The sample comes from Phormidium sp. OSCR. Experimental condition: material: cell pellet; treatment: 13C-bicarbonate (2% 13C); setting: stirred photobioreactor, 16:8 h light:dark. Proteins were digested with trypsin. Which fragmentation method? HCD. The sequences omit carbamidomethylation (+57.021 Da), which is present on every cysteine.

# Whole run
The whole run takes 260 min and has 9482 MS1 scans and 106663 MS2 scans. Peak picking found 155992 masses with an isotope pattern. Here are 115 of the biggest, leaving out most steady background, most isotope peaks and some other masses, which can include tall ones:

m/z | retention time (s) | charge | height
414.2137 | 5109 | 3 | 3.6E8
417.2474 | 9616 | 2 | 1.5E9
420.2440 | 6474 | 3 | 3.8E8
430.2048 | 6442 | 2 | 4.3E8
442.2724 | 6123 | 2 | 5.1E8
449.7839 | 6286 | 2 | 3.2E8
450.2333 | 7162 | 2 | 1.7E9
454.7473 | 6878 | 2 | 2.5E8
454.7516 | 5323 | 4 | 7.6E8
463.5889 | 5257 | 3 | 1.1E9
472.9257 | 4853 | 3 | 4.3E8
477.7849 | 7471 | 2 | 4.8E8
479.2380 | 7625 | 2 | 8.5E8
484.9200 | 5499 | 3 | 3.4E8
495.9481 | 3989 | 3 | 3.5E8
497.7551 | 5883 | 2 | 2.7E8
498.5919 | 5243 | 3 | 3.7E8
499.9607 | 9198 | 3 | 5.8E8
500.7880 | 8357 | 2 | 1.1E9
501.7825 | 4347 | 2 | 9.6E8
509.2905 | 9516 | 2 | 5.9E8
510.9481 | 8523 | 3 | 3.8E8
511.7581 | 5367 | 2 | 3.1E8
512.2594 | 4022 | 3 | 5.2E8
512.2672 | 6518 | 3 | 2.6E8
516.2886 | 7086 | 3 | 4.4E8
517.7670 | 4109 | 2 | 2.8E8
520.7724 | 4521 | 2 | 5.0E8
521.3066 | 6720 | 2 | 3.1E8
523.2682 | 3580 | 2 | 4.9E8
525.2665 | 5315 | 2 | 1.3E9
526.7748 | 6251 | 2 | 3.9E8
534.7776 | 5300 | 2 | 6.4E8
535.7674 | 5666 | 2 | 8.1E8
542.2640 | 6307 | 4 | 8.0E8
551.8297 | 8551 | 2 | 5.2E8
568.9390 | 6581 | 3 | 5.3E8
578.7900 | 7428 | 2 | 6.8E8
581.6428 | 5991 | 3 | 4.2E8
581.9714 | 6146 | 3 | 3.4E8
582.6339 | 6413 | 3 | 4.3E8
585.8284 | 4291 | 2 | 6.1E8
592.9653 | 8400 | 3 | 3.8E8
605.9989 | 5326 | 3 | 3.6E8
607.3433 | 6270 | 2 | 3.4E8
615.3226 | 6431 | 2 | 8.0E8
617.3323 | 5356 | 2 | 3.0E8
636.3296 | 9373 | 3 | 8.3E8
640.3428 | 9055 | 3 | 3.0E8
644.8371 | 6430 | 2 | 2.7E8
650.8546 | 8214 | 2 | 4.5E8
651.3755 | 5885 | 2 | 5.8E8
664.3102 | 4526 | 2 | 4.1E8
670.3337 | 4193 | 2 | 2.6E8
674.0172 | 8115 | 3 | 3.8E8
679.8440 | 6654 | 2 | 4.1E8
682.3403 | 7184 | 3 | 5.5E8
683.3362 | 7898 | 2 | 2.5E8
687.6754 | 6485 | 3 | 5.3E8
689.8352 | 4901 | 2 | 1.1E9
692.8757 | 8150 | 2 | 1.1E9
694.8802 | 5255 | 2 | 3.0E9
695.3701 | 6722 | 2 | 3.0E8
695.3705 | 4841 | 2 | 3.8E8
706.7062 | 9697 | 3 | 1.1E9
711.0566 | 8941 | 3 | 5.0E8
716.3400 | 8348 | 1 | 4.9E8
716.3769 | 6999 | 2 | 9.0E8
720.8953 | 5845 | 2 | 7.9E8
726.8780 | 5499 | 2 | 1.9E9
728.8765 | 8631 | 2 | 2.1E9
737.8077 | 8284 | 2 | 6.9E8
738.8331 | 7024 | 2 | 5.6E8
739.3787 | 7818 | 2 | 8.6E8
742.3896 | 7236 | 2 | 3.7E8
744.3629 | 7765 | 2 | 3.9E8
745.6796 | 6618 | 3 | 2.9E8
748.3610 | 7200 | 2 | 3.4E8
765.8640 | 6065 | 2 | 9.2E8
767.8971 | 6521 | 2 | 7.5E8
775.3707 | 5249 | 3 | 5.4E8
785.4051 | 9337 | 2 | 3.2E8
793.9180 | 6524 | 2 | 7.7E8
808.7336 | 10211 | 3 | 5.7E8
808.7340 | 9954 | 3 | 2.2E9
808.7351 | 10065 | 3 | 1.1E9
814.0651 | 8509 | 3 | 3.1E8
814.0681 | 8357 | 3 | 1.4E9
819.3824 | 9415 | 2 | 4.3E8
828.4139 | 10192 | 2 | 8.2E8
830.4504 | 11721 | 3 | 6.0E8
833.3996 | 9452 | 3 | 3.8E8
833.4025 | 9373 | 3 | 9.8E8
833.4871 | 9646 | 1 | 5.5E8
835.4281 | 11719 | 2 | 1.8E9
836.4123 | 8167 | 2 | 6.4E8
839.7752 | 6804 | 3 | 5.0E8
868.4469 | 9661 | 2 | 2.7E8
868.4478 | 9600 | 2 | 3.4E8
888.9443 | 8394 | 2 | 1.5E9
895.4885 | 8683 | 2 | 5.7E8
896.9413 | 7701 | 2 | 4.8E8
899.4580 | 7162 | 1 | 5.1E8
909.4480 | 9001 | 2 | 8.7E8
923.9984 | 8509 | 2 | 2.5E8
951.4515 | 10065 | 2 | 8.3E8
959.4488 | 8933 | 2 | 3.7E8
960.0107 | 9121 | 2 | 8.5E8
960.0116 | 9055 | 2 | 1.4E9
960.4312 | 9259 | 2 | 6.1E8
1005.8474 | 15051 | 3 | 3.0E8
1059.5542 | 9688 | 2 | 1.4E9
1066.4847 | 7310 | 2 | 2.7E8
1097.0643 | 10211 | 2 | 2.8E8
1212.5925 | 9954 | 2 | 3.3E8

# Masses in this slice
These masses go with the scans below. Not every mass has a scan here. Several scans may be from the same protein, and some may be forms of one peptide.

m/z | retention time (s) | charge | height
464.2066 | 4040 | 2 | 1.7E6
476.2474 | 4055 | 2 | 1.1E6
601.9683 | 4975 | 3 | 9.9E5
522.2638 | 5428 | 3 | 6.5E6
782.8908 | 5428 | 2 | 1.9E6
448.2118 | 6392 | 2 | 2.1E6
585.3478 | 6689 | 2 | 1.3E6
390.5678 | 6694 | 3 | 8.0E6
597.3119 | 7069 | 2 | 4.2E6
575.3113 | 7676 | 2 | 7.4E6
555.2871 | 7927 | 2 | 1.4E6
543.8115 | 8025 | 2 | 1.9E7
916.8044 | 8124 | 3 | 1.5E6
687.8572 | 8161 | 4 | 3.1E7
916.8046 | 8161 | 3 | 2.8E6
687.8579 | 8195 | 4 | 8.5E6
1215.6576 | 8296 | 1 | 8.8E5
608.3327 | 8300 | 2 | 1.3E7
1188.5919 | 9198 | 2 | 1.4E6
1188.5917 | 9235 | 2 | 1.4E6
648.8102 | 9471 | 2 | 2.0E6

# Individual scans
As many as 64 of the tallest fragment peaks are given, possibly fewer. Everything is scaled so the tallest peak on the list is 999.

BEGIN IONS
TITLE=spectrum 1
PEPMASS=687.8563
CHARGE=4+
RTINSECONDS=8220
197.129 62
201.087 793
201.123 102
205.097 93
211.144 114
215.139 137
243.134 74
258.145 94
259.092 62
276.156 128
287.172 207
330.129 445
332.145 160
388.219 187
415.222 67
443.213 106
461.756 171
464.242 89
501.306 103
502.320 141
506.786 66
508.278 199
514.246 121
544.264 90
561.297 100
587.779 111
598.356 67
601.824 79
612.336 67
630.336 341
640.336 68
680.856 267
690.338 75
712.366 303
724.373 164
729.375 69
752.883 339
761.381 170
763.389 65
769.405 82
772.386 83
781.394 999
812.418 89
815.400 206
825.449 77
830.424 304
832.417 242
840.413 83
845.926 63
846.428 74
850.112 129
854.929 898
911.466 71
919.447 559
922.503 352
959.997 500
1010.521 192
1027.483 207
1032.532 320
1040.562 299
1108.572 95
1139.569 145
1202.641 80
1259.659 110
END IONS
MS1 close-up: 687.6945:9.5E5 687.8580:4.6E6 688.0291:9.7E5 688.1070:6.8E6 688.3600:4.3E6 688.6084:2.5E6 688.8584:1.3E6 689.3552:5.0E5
Annotation: 276.156 = y2 +EK, 561.297 = y4 +RE, 690.338 = y5 +E, 761.381 = y6 +A, 832.417 = y7 +A, 919.447 = y8 +S, 1032.532 = y9 +L, 1202.641 = y11 +GL, 601.824 = y11 2+, 1259.659 = y12 +G, 630.336 = y12 2+, 680.856 = y13 2+ +T, 724.373 = y14 2+ +S, 752.883 = y15 2+ +G, 781.394 = y16 2+ +G, 854.929 = y17 2+ +F, 911.466 = y18 2+ +I, 959.997 = y19 2+ +P, 640.336 = y19 3+, 1010.521 = y20 2+ +T, 769.405 = y23 3+ +TGK, 850.112 = y25 3+ +EL, 201.087 = b2 +AE, 330.129 = b3 +E, 443.213 = b4 +L, 544.264 = b5 +T, 729.375 = b7 +GK, 830.424 = b8 +T, 464.242 = b9 2+ +P, 1040.562 = b10 +I, 258.145 = y2-H2O, 772.386 = y16-H2O 2+, 845.926 = y17-H2O 2+, 812.418 = b8-H2O, 197.129 = internal-LT-H2O, 201.123 = internal-LS, 205.097 = internal-FG, 211.144 = internal-PI, 215.139 = internal-LT, 243.134 = internal-EL, 259.092 = internal-EE, 287.172 = internal-TGK, 388.219 = internal-TGKT, 846.428 = y17-H2O 2+ isotope
Candidate: AEELTGKTPIFGGSTGGLLSAAEREEK
Reliability: very high, 99%

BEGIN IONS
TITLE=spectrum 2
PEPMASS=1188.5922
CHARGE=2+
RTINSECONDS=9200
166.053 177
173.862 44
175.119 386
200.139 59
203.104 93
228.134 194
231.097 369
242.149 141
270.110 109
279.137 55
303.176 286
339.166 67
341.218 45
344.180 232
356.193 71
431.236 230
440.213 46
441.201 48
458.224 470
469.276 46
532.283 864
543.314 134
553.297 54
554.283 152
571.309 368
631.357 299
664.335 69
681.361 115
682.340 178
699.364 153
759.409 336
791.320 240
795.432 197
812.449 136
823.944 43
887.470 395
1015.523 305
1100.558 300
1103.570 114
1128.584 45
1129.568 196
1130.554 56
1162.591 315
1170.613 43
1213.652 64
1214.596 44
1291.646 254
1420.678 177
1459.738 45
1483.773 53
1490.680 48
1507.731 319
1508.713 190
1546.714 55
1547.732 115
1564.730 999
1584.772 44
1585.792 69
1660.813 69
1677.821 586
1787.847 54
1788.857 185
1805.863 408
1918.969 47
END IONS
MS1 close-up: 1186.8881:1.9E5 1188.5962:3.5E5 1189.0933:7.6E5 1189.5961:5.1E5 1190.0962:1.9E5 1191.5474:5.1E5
Annotation: 175.119 = y1 +R, 303.176 = y2 +Q, 431.236 = y3 +Q, 532.283 = y4 +T, 631.357 = y5 +V, 759.409 = y6 +Q, 887.470 = y7 +Q, 1015.523 = y8 +Q, 1162.591 = y9 +F, 1291.646 = y10 +E, 1420.678 = y11 +E, 1507.731 = y12 +S, 1564.730 = y13 +G, 1677.821 = y14 +L, 1805.863 = y15 +Q, 1918.969 = y16 +I, 231.097 = b2 +TE, 344.180 = b3 +L, 458.224 = b4 +N, 571.309 = b5 +I, 699.364 = b6 +Q, 812.449 = b7 +L, 1214.596 = b11, 1490.680 = y12-NH3, 1546.714 = y13-H2O, 1660.813 = y14-NH3, 1787.847 = y15-H2O, 1788.857 = y15-NH3, 1129.568 = y19-NH3 2+, 440.213 = b4-H2O, 441.201 = b4-NH3, 553.297 = b5-H2O, 554.283 = b5-NH3, 681.361 = b6-H2O, 682.340 = b6-NH3, 795.432 = b7-NH3, 203.104 = a2, 543.314 = a5, 200.139 = internal-LN-CO, 228.134 = internal-LN, 242.149 = internal-IQ, 341.218 = internal-LNI, 356.193 = internal-NIQ, 469.276 = internal-LNIQ
Candidate: TELNIQLGSEEFQQQVTQQR
Reliability: very high, 99%

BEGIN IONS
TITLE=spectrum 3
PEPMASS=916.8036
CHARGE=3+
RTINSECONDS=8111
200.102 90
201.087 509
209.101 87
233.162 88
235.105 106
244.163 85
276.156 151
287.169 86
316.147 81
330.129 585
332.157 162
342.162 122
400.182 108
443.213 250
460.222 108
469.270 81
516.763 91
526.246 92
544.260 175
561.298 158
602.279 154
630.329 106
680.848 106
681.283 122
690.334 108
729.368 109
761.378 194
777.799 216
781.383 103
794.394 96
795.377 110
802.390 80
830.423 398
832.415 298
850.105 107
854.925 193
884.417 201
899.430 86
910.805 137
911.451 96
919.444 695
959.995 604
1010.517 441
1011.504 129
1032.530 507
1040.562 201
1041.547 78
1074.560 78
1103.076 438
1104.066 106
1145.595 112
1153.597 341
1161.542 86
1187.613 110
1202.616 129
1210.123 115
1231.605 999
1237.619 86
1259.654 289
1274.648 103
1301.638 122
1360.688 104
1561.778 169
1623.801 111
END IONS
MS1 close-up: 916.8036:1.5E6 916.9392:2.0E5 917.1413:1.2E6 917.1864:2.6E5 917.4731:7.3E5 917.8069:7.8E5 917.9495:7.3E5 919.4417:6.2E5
The same neutral mass as scan 1, at another charge, but 2 min earlier. Shared peaks include scan 1's y12, y12 2+, y13 2+, y16 2+, y17 2+, y19 2+, y20 2+ and y25 3+.
Annotation: 276.156 = y2 +EK, 561.298 = y4 +RE, 690.334 = y5 +E, 761.378 = y6 +A, 832.415 = y7 +A, 919.444 = y8 +S, 460.222 = y8 2+, 1032.530 = y9 +L, 516.763 = y9 2+, 1145.595 = y10 +L, 1202.616 = y11 +G, 1259.654 = y12 +G, 630.329 = y12 2+, 1360.688 = y13 +T, 680.848 = y13 2+, 1561.778 = y16 +GGS, 781.383 = y16 2+, 854.925 = y17 2+ +F, 959.995 = y19 2+ +PI, 1010.517 = y20 2+ +T, 1074.560 = y21 2+ +K, 1103.076 = y22 2+ +G, 1153.597 = y23 2+ +T, 1210.123 = y24 2+ +L, 1274.648 = y25 2+ +E, 850.105 = y25 3+, 201.087 = b2 +AE, 330.129 = b3 +E, 443.213 = b4 +L, 544.260 = b5 +T, 729.368 = b7 +GK, 830.423 = b8 +T, 1040.562 = b10 +PI, 1187.613 = b11 +F, 802.390 = b17 2+, 1301.638 = b26 2+, 526.246 = b5-H2O, 910.805 = prec-H2O 3+, 287.169 = internal-TGK
Candidate: AEELTGKTPIFGGSTGGLLSAAEREEK
Reliability: very high, 99%

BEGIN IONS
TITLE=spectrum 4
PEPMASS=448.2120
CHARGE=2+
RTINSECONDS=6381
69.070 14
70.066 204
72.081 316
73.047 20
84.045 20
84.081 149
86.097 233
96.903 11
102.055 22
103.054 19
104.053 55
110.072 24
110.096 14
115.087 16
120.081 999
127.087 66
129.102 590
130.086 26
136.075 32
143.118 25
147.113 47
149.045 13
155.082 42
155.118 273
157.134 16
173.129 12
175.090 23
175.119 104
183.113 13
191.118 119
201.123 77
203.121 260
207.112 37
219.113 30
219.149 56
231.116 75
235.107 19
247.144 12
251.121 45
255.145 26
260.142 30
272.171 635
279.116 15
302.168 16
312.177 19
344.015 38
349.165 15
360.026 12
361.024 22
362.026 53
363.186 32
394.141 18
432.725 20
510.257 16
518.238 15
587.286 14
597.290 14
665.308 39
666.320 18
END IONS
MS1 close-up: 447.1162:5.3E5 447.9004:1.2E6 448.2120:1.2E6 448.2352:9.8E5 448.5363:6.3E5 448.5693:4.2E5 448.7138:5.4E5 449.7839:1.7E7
Annotation: none
Candidate: unassigned

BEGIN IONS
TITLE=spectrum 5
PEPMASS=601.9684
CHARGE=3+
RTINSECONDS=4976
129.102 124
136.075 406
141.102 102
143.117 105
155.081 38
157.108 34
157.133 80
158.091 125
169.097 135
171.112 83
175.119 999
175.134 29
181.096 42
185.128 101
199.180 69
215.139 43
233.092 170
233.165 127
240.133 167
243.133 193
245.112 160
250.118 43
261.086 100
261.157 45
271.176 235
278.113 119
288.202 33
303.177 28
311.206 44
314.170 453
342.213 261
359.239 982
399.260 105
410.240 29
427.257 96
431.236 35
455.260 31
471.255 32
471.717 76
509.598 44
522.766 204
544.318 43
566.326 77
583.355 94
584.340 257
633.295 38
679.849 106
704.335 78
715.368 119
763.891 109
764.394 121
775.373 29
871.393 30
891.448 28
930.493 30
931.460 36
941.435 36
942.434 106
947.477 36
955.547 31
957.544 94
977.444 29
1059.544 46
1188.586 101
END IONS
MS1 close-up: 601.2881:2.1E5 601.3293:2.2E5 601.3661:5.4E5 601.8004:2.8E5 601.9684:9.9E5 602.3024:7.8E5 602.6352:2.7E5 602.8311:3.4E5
Annotation: 175.119 = y1 +R, 303.177 = y3 +GA, 431.236 = y4 +Q, 544.318 = y5 +L, 930.493 = y8 +EEK, 1059.544 = y9 +E, 1188.586 = y10 +E, 679.849 = y12 2+ +AV, 715.368 = y13 2+ +A, 763.891 = y14 2+ +P, 509.598 = y14 3+, 278.113 = b2 +YN, 157.108 = y1-H2O, 158.091 = y1-NH3, 261.086 = b2-NH3, 250.118 = a2, 240.133 = internal-PAA, 136.075 = immonium Y, 764.394 = y14 2+ isotope
Candidate: YNPAAVEEEEKLQGAR
Reliability: very high, 99%

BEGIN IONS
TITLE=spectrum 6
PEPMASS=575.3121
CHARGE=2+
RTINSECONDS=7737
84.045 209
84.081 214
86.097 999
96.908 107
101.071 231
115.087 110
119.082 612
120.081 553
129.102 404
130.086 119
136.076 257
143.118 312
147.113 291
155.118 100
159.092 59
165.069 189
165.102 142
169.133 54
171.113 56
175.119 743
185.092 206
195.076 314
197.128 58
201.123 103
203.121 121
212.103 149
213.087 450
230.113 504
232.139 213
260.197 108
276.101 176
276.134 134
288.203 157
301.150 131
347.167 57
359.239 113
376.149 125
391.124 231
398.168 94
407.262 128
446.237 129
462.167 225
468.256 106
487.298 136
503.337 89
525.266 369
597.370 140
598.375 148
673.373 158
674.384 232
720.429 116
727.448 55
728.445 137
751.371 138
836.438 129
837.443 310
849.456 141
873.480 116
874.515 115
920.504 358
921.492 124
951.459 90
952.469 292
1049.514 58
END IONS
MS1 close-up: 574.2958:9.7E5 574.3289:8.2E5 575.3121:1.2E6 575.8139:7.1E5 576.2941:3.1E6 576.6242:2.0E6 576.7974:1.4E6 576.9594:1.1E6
Annotation: 147.113 = y1 +K, 260.197 = y2 +L, 407.262 = y3 +F, 720.429 = y6 +ALE, 920.504 = y8 +AE, 230.113 = b2 +TQ, 301.150 = b3 +A, 129.102 = y1-H2O, 130.086 = y1-NH3, 212.103 = b2-H2O, 213.087 = b2-NH3, 84.045 = immonium E-H2O, 84.081 = immonium K-NH3, 86.097 = immonium L/I, 101.071 = immonium Q, 120.081 = immonium F
Candidate: TQAEALEFLK
Reliability: very high, 99%
Apparently also in the isolation window: VPDYWQAIR [z=2] - 175.119 = y1, 197.128 = b2, 288.203 = y2, 359.239 = y3, 487.298 = y4, 673.373 = y5, 836.438 = y6

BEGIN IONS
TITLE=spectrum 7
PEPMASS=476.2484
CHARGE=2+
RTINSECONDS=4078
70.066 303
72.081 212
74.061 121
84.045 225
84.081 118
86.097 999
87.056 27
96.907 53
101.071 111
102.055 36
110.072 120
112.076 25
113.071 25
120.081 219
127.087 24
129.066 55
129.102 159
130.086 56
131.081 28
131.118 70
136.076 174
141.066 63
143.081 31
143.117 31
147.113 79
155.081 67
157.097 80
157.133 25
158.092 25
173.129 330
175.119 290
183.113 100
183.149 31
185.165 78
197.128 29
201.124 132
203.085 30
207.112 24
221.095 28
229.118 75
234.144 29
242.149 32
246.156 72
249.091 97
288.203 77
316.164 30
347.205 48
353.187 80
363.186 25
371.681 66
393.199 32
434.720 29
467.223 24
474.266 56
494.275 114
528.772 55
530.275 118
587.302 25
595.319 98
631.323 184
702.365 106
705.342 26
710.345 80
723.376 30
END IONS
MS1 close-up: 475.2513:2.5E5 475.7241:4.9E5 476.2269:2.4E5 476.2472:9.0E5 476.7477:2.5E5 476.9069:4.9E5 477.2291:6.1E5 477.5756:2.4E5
Annotation: 175.119 = y1 +R, 246.156 = y2 +A, 347.205 = y3 +T, 494.275 = y4 +F, 595.319 = y5 +T, 723.376 = y6 +Q, 229.118 = b2 +LD, 158.092 = y1-NH3, 353.187 = y6-H2O 2+, 201.124 = a2, 74.061 = immonium T, 84.045 = immonium Q-NH3, 86.097 = immonium L/I, 101.071 = immonium Q, 120.081 = immonium F
Candidate: LDQTFTAR
Reliability: very high, 99%

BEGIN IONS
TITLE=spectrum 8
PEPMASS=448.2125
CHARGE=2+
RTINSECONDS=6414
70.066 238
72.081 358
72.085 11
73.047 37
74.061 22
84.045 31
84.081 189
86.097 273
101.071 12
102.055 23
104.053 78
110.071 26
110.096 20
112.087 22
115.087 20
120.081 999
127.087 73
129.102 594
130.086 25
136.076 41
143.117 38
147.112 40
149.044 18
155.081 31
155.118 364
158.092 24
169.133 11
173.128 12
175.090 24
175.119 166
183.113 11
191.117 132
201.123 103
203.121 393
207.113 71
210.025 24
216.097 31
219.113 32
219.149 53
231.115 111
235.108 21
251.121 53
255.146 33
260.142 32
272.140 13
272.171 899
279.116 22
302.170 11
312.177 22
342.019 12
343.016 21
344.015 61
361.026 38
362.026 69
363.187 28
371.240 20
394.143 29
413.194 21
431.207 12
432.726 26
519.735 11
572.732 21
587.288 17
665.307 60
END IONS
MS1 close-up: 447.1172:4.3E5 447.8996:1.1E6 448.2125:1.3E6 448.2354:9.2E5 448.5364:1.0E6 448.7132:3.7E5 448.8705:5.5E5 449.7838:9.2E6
Annotation: none
Candidate: no confident match

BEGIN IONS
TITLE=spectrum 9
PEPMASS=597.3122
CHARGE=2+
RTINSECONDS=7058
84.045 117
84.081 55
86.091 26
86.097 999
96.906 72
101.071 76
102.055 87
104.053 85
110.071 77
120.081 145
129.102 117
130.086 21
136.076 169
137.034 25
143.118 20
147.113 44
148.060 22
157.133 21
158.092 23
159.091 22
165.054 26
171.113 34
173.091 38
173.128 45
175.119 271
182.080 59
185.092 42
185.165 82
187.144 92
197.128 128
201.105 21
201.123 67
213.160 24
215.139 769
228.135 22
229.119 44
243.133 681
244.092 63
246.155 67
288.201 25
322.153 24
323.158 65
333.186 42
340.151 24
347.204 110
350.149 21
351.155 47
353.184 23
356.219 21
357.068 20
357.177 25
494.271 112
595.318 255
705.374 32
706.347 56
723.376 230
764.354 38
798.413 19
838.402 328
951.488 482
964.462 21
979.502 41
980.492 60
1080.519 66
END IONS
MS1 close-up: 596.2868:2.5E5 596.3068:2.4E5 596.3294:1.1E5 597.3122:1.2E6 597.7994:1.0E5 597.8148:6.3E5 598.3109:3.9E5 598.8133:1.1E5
Compared with scan 7, this peptide measures about 242.13 Da heavier. The peaks in common include scan 7's y1, y2, y3, y4, y5 and y6.
Annotation: 175.119 = y1 +R, 246.155 = y2 +A, 347.204 = y3 +T, 494.271 = y4 +F, 595.318 = y5 +T, 723.376 = y6 +Q, 838.402 = y7 +D, 951.488 = y8 +L, 243.133 = b2 +LE, 356.219 = b3 +L, 158.092 = y1-NH3, 706.347 = y6-NH3, 353.184 = y6-H2O 2+, 215.139 = a2, 173.091 = internal-TA, 201.123 = internal-LD-CO, 229.119 = internal-LD, 244.092 = internal-DQ, 357.177 = internal-LDQ, 84.045 = immonium E-H2O, 86.097 = immonium L/I, 101.071 = immonium Q, 102.055 = immonium E, 120.081 = immonium F
Candidate: LELDQTFTAR
Reliability: very high, 99%

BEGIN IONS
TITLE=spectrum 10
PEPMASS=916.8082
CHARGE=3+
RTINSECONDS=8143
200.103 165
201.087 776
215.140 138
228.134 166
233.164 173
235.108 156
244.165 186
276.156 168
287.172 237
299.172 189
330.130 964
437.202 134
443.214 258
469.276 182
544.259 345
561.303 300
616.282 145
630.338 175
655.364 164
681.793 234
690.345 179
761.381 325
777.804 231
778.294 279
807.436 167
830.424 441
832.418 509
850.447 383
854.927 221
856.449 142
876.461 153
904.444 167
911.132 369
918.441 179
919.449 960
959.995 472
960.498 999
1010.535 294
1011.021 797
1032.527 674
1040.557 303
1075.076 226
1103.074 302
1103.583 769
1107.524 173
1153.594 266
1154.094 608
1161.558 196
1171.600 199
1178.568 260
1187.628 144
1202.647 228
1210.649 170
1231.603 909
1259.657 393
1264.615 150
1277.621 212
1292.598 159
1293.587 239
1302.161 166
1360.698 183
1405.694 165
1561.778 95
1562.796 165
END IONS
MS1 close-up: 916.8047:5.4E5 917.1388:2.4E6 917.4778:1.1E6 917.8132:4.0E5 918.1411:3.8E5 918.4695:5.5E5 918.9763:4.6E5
Same neutral mass as scan 1, at another charge. Recurring here: scan 1's y8, y9, y11, y12, y12 2+, y17 2+, y19 2+ and y20 2+.
Annotation: 276.156 = y2 +EK, 561.303 = y4 +RE, 690.345 = y5 +E, 761.381 = y6 +A, 832.418 = y7 +A, 919.449 = y8 +S, 1032.527 = y9 +L, 1202.647 = y11 +GL, 1259.657 = y12 +G, 630.338 = y12 2+, 1360.698 = y13 +T, 1561.778 = y16 +GGS, 854.927 = y17 2+ +F, 959.995 = y19 2+ +PI, 1010.535 = y20 2+ +T, 1103.074 = y22 2+ +GK, 1153.594 = y23 2+ +T, 201.087 = b2 +AE, 330.130 = b3 +E, 443.214 = b4 +L, 544.259 = b5 +T, 830.424 = b8 +GKT, 1040.557 = b10 +PI, 1187.628 = b11 +F, 911.132 = prec-NH3 3+, 215.140 = internal-LT, 228.134 = internal-GGL, 287.172 = internal-TGK, 960.498 = y19 2+ isotope, 1103.583 = y22 2+ isotope, 1154.094 = y23 2+ isotope
Candidate: AEELTGKTPIFGGSTGGLLSAAEREEK
Reliability: very high, 99%

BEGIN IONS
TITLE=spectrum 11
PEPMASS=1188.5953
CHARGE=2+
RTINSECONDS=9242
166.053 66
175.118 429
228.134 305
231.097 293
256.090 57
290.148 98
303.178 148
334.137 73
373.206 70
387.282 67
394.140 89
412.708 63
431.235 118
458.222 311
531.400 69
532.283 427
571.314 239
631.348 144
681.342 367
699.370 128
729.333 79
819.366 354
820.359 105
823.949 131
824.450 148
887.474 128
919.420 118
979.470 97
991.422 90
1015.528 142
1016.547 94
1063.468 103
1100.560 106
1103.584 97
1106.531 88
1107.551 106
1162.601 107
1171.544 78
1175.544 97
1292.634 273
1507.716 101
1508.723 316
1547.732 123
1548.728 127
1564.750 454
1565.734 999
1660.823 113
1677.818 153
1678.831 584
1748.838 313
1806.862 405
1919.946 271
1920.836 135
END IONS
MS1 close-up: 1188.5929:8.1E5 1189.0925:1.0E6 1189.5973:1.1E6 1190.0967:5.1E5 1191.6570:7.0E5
The same precursor as scan 2. The peaks in common include that scan's y4, y5, y7, y8, y9, y12, y13 and y14.
Annotation: 175.118 = y1 +R, 303.178 = y2 +Q, 431.235 = y3 +Q, 532.283 = y4 +T, 631.348 = y5 +V, 887.474 = y7 +QQ, 1015.528 = y8 +Q, 1162.601 = y9 +F, 1507.716 = y12 +SEE, 1564.750 = y13 +G, 1677.818 = y14 +L, 231.097 = b2 +TE, 458.222 = b4 +LN, 571.314 = b5 +I, 699.370 = b6 +Q, 1547.732 = y13-NH3, 1660.823 = y14-NH3, 1548.728 = y13-NH3 isotope
Candidate: TELNIQLGSEEFQQQVTQQR
Reliability: very high, 99%

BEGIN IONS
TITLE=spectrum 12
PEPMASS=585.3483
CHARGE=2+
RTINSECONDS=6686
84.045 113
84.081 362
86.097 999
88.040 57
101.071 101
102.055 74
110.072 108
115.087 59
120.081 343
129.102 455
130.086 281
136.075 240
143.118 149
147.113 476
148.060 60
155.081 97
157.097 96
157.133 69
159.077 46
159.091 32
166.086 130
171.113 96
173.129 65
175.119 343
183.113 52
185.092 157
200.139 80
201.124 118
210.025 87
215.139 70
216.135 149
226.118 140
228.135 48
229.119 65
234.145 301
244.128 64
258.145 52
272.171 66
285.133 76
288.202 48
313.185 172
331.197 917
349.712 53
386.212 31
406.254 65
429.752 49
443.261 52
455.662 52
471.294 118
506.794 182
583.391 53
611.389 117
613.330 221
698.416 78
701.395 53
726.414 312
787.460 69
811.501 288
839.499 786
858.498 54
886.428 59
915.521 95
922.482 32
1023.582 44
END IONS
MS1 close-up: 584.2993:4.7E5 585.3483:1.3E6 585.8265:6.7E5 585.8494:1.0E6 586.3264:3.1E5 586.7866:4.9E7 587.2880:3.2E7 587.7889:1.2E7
Annotation: 147.113 = y1 +K, 234.145 = y2 +S, 331.197 = y3 +P, 471.294 = y8 2+, 229.119 = b2 +VE, 613.330 = b5 +LRD, 726.414 = b6 +I, 839.499 = b7 +I, 1023.582 = b9 +PS, 129.102 = y1-H2O, 130.086 = y1-NH3, 216.135 = y2-H2O, 313.185 = y3-H2O, 201.124 = a2, 698.416 = a6, 811.501 = a7, 157.097 = internal-PS-CO, 185.092 = internal-PS, 84.045 = immonium E-H2O, 84.081 = immonium K-NH3, 86.097 = immonium L/I, 88.040 = immonium D, 102.055 = immonium E
Candidate: VELRDIIPSK
Reliability: very high, 99%

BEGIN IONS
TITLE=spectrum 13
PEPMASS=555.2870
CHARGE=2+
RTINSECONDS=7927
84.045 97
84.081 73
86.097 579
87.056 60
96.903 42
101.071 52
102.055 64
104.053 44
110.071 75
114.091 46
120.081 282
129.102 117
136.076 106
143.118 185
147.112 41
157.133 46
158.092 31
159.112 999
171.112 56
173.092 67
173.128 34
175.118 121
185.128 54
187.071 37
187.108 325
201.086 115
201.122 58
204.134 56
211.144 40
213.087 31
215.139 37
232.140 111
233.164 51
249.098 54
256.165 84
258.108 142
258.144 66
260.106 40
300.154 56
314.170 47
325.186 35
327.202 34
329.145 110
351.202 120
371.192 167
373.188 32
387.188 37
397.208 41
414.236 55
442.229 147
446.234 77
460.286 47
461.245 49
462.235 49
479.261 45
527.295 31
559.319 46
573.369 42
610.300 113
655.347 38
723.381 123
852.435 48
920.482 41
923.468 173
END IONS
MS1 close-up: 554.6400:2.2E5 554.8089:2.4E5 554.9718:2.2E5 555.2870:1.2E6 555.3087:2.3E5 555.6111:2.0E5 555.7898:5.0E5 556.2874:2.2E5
Annotation: 147.112 = y1 +K, 204.134 = y2 +G, 351.202 = y3 +F, 479.261 = y4 +Q, 610.300 = y5 +M, 723.381 = y6 +L, 852.435 = y7 +E, 923.468 = y8 +A, 462.235 = y8 2+, 187.108 = b2 +SV, 258.144 = b3 +A, 387.188 = b4 +E, 129.102 = y1-H2O, 159.112 = a2, 143.118 = internal-VA-CO, 171.112 = internal-VA, 173.092 = internal-AE-CO, 201.086 = internal-AE, 260.106 = internal-MQ, 300.154 = internal-VAE, 314.170 = internal-AEL, 373.188 = internal-LMQ, 84.045 = immonium E-H2O, 84.081 = immonium K-NH3, 86.097 = immonium L/I, 101.071 = immonium Q, 102.055 = immonium E, 104.053 = immonium M, 120.081 = immonium F
Candidate: SVAELMQFGK
Reliability: very high, 99%

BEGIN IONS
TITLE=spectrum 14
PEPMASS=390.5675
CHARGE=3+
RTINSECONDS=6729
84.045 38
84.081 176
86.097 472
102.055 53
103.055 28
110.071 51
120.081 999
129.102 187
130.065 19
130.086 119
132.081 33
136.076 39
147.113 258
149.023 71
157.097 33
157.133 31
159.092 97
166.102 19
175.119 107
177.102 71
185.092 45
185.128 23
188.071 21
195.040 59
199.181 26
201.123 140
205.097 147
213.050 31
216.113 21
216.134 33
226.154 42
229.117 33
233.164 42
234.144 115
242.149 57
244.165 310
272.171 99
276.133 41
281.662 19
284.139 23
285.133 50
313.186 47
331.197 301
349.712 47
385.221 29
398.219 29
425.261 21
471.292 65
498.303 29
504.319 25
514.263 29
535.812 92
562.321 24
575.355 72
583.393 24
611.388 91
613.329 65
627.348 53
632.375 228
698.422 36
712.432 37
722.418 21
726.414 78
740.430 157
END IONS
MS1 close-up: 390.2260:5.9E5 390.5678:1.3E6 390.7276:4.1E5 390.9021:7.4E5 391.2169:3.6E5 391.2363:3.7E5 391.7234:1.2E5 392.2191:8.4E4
The same neutral mass as scan 12, at another charge. Shared peaks include that scan's b2, b5, b6, y1, y2, y3 and y8 2+.
Annotation: 147.113 = y1 +K, 234.144 = y2 +S, 331.197 = y3 +P, 166.102 = y3 2+, 471.292 = y8 2+, 535.812 = y9 2+ +E, 229.117 = b2 +VE, 498.303 = b4 +LR, 613.329 = b5 +D, 726.414 = b6 +I, 129.102 = y1-H2O, 130.086 = y1-NH3, 216.134 = y2-H2O, 313.186 = y3-H2O, 157.097 = y3-H2O 2+, 201.123 = a2, 698.422 = a6, 385.221 = internal-LRD, 514.263 = internal-ELRD, 84.045 = immonium E-H2O, 84.081 = immonium K-NH3, 86.097 = immonium L/I, 102.055 = immonium E
Candidate: VELRDIIPSK
Reliability: very high, 99%

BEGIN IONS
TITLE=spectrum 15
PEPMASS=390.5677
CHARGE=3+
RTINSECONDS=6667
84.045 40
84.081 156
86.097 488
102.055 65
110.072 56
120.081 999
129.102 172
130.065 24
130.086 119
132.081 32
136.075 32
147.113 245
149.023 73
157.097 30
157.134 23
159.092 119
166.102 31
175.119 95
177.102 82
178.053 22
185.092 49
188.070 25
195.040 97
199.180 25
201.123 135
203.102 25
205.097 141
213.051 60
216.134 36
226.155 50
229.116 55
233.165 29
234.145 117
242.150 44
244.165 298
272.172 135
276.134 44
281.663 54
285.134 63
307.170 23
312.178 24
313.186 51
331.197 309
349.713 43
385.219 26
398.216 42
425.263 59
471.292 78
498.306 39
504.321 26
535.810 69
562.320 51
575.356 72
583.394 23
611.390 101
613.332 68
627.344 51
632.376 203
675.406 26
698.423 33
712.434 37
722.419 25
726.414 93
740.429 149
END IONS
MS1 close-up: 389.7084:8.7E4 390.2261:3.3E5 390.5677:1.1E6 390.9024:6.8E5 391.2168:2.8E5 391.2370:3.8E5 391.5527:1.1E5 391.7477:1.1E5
The same precursor as scan 14. Shared peaks include scan 14's b5, b6, y1, y2, y3, y3 2+, y8 2+ and y9 2+.
Annotation: 147.113 = y1 +K, 234.145 = y2 +S, 331.197 = y3 +P, 166.102 = y3 2+, 471.292 = y8 2+, 535.810 = y9 2+ +E, 229.116 = b2 +VE, 498.306 = b4 +LR, 613.332 = b5 +D, 307.170 = b5 2+, 726.414 = b6 +I, 129.102 = y1-H2O, 130.086 = y1-NH3, 216.134 = y2-H2O, 313.186 = y3-H2O, 157.097 = y3-H2O 2+, 201.123 = a2, 698.423 = a6, 385.219 = internal-LRD, 84.045 = immonium E-H2O, 84.081 = immonium K-NH3, 86.097 = immonium L/I, 102.055 = immonium E
Candidate: VELRDIIPSK
Reliability: very high, 99%

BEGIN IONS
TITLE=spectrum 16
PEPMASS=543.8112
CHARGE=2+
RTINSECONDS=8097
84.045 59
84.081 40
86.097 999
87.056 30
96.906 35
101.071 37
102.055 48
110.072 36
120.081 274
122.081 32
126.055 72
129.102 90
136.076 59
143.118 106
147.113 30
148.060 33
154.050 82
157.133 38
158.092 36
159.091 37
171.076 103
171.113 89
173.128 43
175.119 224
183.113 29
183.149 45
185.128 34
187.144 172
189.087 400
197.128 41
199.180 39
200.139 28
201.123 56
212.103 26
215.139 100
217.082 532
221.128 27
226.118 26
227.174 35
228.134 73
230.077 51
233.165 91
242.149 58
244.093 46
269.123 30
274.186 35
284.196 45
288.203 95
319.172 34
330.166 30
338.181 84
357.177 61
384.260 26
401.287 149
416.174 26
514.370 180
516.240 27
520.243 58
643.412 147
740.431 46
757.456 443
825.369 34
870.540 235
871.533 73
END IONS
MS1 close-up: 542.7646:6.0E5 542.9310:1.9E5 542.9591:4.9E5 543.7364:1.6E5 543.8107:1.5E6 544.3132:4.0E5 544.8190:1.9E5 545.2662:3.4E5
Annotation: 175.119 = y1 +R, 288.203 = y2 +L, 401.287 = y3 +L, 514.370 = y4 +I, 643.412 = y5 +E, 757.456 = y6 +N, 870.540 = y7 +I, 217.082 = b2 +SE, 330.166 = b3 +I, 158.092 = y1-NH3, 384.260 = y3-NH3, 740.431 = y6-NH3, 189.087 = a2, 199.180 = internal-IL-CO, 200.139 = internal-IN-CO, 227.174 = internal-IL, 228.134 = internal-IN, 244.093 = internal-NE, 357.177 = internal-EIN, 84.045 = immonium E-H2O, 86.097 = immonium L/I, 87.056 = immonium N, 102.055 = immonium E
Candidate: SEINEILLR
Reliability: very high, 99%

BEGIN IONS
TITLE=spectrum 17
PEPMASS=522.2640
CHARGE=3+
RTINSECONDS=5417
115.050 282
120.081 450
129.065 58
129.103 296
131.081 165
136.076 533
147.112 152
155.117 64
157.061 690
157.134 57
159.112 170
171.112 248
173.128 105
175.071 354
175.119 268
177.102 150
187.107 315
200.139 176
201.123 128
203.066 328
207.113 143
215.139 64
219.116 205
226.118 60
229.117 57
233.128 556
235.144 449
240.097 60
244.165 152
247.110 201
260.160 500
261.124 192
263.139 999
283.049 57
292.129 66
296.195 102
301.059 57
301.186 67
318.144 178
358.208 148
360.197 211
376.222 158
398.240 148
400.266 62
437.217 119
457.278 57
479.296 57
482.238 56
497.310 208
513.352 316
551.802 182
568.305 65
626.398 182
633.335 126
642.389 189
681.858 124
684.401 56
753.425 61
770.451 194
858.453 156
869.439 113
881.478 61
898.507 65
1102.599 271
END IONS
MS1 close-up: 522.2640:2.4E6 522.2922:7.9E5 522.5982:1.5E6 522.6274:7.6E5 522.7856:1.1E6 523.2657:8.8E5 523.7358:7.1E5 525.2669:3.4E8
Annotation: 147.112 = y1 +K, 244.165 = y2 +P, 400.266 = y3 +R, 513.352 = y4 +I, 642.389 = y5 +E, 770.451 = y6 +Q, 898.507 = y7 +Q, 1102.599 = y9 +GF, 551.802 = y9 2+, 633.335 = y10 2+ +Y, 681.858 = y11 2+ +P, 203.066 = b2 +SD, 129.103 = y1-H2O, 753.425 = y6-NH3, 881.478 = y7-NH3, 175.071 = a2, 318.144 = internal-PYG, 120.081 = immonium F, 136.076 = immonium Y
Candidate: SDPYGFQQEIRPK
Reliability: very high, 99%
Apparently also in the isolation window: EKPQVGEIVQVGPGK [z=3] - 301.186 = y3, 358.208 = y4, 457.278 = y5, 684.401 = y7

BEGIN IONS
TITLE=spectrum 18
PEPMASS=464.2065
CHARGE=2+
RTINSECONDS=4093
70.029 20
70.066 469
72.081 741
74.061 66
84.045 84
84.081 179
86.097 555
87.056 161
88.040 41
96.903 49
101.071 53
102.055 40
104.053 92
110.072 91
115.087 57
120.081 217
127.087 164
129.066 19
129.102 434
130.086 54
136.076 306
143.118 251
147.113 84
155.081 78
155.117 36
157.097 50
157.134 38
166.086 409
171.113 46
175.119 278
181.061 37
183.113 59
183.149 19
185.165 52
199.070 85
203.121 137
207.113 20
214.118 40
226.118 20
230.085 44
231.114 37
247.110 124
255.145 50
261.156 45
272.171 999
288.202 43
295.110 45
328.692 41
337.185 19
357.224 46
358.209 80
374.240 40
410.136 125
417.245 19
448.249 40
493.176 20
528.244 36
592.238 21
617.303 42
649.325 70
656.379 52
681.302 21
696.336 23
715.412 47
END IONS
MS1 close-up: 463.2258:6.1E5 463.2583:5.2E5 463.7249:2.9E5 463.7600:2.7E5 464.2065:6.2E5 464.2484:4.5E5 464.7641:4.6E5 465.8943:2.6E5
Annotation: none
Candidate: no confident match

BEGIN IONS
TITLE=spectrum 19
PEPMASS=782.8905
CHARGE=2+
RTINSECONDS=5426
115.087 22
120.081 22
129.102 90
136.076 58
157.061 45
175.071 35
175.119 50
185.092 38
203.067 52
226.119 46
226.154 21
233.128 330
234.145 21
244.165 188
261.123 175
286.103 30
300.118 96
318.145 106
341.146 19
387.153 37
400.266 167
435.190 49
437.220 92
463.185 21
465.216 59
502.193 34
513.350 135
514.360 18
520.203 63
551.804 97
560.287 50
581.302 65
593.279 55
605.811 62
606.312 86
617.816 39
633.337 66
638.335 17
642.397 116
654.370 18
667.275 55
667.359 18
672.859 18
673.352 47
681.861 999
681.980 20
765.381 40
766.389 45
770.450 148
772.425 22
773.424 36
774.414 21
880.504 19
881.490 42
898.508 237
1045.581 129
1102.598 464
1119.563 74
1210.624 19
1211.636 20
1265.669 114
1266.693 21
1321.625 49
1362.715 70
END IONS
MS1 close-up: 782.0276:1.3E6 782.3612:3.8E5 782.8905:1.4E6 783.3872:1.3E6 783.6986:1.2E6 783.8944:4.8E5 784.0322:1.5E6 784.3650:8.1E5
The same neutral mass as scan 17, in a different charge state and at about the same time. Shared peaks include scan 17's y4, y5, y6, y7, y9, y9 2+, y10 2+ and y11 2+.
Annotation: 244.165 = y2 +PK, 400.266 = y3 +R, 513.350 = y4 +I, 642.397 = y5 +E, 770.450 = y6 +Q, 898.508 = y7 +Q, 1045.581 = y8 +F, 1102.598 = y9 +G, 551.804 = y9 2+, 1265.669 = y10 +Y, 633.337 = y10 2+, 1362.715 = y11 +P, 681.861 = y11 2+, 203.067 = b2 +SD, 300.118 = b3 +P, 463.185 = b4 +Y, 520.203 = b5 +G, 667.275 = b6 +F, 1321.625 = b11, 129.102 = y1-H2O, 226.154 = y2-H2O, 880.504 = y7-H2O, 881.490 = y7-NH3, 672.859 = y11-H2O 2+, 673.352 = y11-NH3 2+, 502.193 = b5-H2O, 175.071 = a2, 435.190 = a4, 233.128 = internal-PY-CO, 261.123 = internal-PY, 318.145 = internal-PYG, 465.216 = internal-PYGF, 120.081 = immonium F, 136.076 = immonium Y
Candidate: SDPYGFQQEIRPK
Reliability: very high, 99%

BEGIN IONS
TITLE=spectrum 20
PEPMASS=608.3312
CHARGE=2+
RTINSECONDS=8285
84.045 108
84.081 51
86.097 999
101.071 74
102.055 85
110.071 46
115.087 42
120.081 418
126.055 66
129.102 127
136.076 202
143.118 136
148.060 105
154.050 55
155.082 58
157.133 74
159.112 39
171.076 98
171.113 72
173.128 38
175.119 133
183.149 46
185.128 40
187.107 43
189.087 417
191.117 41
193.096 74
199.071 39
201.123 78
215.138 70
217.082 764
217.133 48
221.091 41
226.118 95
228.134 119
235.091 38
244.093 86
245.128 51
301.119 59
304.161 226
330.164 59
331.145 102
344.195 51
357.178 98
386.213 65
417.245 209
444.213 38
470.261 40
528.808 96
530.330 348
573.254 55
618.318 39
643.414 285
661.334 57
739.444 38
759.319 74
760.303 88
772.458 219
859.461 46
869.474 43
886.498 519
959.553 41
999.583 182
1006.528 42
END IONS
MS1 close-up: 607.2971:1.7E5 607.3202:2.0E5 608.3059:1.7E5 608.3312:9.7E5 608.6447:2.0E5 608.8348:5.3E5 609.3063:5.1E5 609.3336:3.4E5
Against scan 16, this peptide measures about 129.04 Da heavier. Recurring here: that scan's b2 and b3. Moved by the same mass: that scan's y1 to 304.161 (y2 here), y2 to 417.245 (y3 here), y3 to 530.330 (y4 here), y4 to 643.414 (y5 here), y5 to 772.458 (y6 here).
Annotation: 148.060 = y1 +E, 304.161 = y2 +R, 417.245 = y3 +L, 530.330 = y4 +L, 643.414 = y5 +I, 772.458 = y6 +E, 886.498 = y7 +N, 999.583 = y8 +I, 217.082 = b2 +SE, 330.164 = b3 +I, 444.213 = b4 +N, 573.254 = b5 +E, 869.474 = y7-NH3, 199.071 = b2-H2O, 189.087 = a2, 228.134 = internal-IN, 244.093 = internal-NE, 357.178 = internal-EIN, 470.261 = internal-INEI, 84.045 = immonium E-H2O, 86.097 = immonium L/I, 102.055 = immonium E
Candidate: SEINEILLRE
Reliability: very high, 99%

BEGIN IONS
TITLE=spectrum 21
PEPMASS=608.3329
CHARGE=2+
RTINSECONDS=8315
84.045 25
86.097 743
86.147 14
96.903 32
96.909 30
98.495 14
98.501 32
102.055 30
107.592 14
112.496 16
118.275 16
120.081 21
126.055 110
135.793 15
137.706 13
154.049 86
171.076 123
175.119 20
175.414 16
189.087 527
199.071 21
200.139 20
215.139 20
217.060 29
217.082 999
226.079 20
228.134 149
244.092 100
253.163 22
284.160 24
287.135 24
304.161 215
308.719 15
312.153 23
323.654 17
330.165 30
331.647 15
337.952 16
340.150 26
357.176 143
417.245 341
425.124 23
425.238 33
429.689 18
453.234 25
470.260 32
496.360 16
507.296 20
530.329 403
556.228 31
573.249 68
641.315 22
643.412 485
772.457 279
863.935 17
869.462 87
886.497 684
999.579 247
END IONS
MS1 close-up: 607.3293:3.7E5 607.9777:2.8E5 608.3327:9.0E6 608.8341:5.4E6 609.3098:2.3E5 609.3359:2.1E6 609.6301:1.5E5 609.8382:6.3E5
Same precursor as scan 20. Shared peaks include that scan's b5, y2, y3, y4, y5, y6, y7 and y8.
Annotation: 304.161 = y2 +RE, 417.245 = y3 +L, 530.329 = y4 +L, 643.412 = y5 +I, 772.457 = y6 +E, 886.497 = y7 +N, 999.579 = y8 +I, 217.082 = b2 +SE, 330.165 = b3 +I, 573.249 = b5 +NE, 287.135 = y2-NH3, 869.462 = y7-NH3, 199.071 = b2-H2O, 312.153 = b3-H2O, 556.228 = b5-NH3, 189.087 = a2, 200.139 = internal-IN-CO, 228.134 = internal-IN, 244.092 = internal-NE, 357.176 = internal-EIN, 470.260 = internal-INEI, 496.360 = internal-ILLR, 84.045 = immonium E-H2O, 86.097 = immonium L/I, 102.055 = immonium E
Candidate: SEINEILLRE
Reliability: very high, 99%

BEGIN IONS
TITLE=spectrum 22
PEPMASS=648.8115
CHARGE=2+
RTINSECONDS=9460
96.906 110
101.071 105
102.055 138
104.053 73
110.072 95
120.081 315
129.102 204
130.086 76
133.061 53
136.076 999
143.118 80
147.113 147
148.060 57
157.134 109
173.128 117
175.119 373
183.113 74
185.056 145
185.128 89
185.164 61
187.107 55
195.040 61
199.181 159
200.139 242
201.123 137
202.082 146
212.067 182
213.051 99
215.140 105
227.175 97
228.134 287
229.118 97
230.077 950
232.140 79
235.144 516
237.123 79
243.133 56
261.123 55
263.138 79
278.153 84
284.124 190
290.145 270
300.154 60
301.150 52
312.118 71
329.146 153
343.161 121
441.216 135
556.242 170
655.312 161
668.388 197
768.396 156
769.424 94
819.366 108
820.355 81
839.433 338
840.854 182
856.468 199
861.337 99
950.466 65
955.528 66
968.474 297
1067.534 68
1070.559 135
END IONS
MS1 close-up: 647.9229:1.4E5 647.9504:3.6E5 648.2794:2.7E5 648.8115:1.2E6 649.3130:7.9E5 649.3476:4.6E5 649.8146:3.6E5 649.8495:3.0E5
Annotation: 147.113 = y1 +K, 278.153 = y2 +M, 441.216 = y3 +Y, 556.242 = y4 +D, 655.312 = y5 +V, 768.396 = y6 +L, 839.433 = y7 +A, 968.474 = y8 +E, 1067.534 = y9 +V, 230.077 = b2 +DN, 329.146 = b3 +V, 129.102 = y1-H2O, 130.086 = y1-NH3, 261.123 = y2-NH3, 950.466 = y8-H2O, 212.067 = b2-H2O, 213.051 = b2-NH3, 312.118 = b3-NH3, 202.082 = a2, 301.150 = a3, 157.134 = internal-AL-CO, 185.128 = internal-AL, 201.123 = internal-VE-CO, 229.118 = internal-VE, 300.154 = internal-VEA, 343.161 = internal-NVE, 102.055 = immonium E, 104.053 = immonium M, 136.076 = immonium Y
Candidate: DNVEALVDYMK
Reliability: very high, 99%

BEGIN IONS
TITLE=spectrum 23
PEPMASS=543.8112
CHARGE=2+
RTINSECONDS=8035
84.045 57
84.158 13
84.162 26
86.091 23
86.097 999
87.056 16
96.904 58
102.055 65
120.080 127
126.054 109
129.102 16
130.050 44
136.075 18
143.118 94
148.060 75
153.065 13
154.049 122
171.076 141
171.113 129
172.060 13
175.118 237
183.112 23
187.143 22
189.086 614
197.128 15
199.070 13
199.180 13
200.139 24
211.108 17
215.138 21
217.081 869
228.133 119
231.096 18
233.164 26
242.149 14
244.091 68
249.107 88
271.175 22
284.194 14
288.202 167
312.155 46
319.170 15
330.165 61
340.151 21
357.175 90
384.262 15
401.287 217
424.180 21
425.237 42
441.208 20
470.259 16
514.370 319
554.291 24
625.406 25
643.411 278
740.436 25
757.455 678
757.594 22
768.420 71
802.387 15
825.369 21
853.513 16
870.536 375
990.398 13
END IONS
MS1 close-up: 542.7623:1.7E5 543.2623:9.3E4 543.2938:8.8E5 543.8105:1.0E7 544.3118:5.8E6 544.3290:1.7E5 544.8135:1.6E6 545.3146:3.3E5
Same precursor as scan 16. Shared peaks include that scan's b3, y1, y2, y3, y4, y5, y6 and y7.
Annotation: 175.118 = y1 +R, 288.202 = y2 +L, 401.287 = y3 +L, 514.370 = y4 +I, 643.411 = y5 +E, 757.455 = y6 +N, 870.536 = y7 +I, 217.081 = b2 +SE, 330.165 = b3 +I, 271.175 = y2-NH3, 384.262 = y3-NH3, 625.406 = y5-H2O, 853.513 = y7-NH3, 199.070 = b2-H2O, 312.155 = b3-H2O, 189.086 = a2, 200.139 = internal-IN-CO, 228.133 = internal-IN, 244.091 = internal-NE, 357.175 = internal-EIN, 470.259 = internal-INEI, 84.045 = immonium E-H2O, 86.097 = immonium L/I, 87.056 = immonium N, 102.055 = immonium E
Candidate: SEINEILLR
Reliability: very high, 99%

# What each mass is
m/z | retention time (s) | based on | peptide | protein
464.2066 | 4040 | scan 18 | not assigned | -
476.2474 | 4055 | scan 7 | LDQTFTAR | Paraslipin (A0A1U7J2Y4)
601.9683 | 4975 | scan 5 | YNPAAVEEEEKLQGAR | -
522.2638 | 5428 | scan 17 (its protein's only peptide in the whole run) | SDPYGFQQEIRPK | glgB (rests on one peptide)
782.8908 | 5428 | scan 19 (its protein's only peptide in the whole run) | SDPYGFQQEIRPK | glgB (rests on one peptide)
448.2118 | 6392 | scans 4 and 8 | not assigned | -
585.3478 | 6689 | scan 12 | VELRDIIPSK | a variant or close relative of Paraslipin (A0A1U7J2Y4)
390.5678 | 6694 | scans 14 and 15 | VELRDIIPSK | a variant or close relative of Paraslipin (A0A1U7J2Y4)
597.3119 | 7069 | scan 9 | LELDQTFTAR | Paraslipin (A0A1U7J2Y4)
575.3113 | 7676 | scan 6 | TQAEALEFLK | -
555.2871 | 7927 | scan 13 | SVAELMQFGK | -
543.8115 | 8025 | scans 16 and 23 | SEINEILLR | Paraslipin (A0A1U7J2Y4)
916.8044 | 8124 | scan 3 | AEELTGKTPIFGGSTGGLLSAAEREEK | -
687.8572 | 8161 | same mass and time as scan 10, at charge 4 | AEELTGKTPIFGGSTGGLLSAAEREEK | -
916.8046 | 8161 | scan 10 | AEELTGKTPIFGGSTGGLLSAAEREEK | -
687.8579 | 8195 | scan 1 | AEELTGKTPIFGGSTGGLLSAAEREEK | -
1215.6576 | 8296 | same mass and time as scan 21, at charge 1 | SEINEILLRE | Paraslipin (A0A1U7J2Y4)
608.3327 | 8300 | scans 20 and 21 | SEINEILLRE | Paraslipin (A0A1U7J2Y4)
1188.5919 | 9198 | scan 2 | TELNIQLGSEEFQQQVTQQR | -
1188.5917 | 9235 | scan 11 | TELNIQLGSEEFQQQVTQQR | -
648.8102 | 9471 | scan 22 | DNVEALVDYMK | -

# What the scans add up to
- Scans 7, 9, 12, 14, 15, 16, 20, 21 and 23: 5 peptides of Paraslipin (NIES30_17270, A0A1U7J2Y4, Phormidium tenue) or of its close relatives.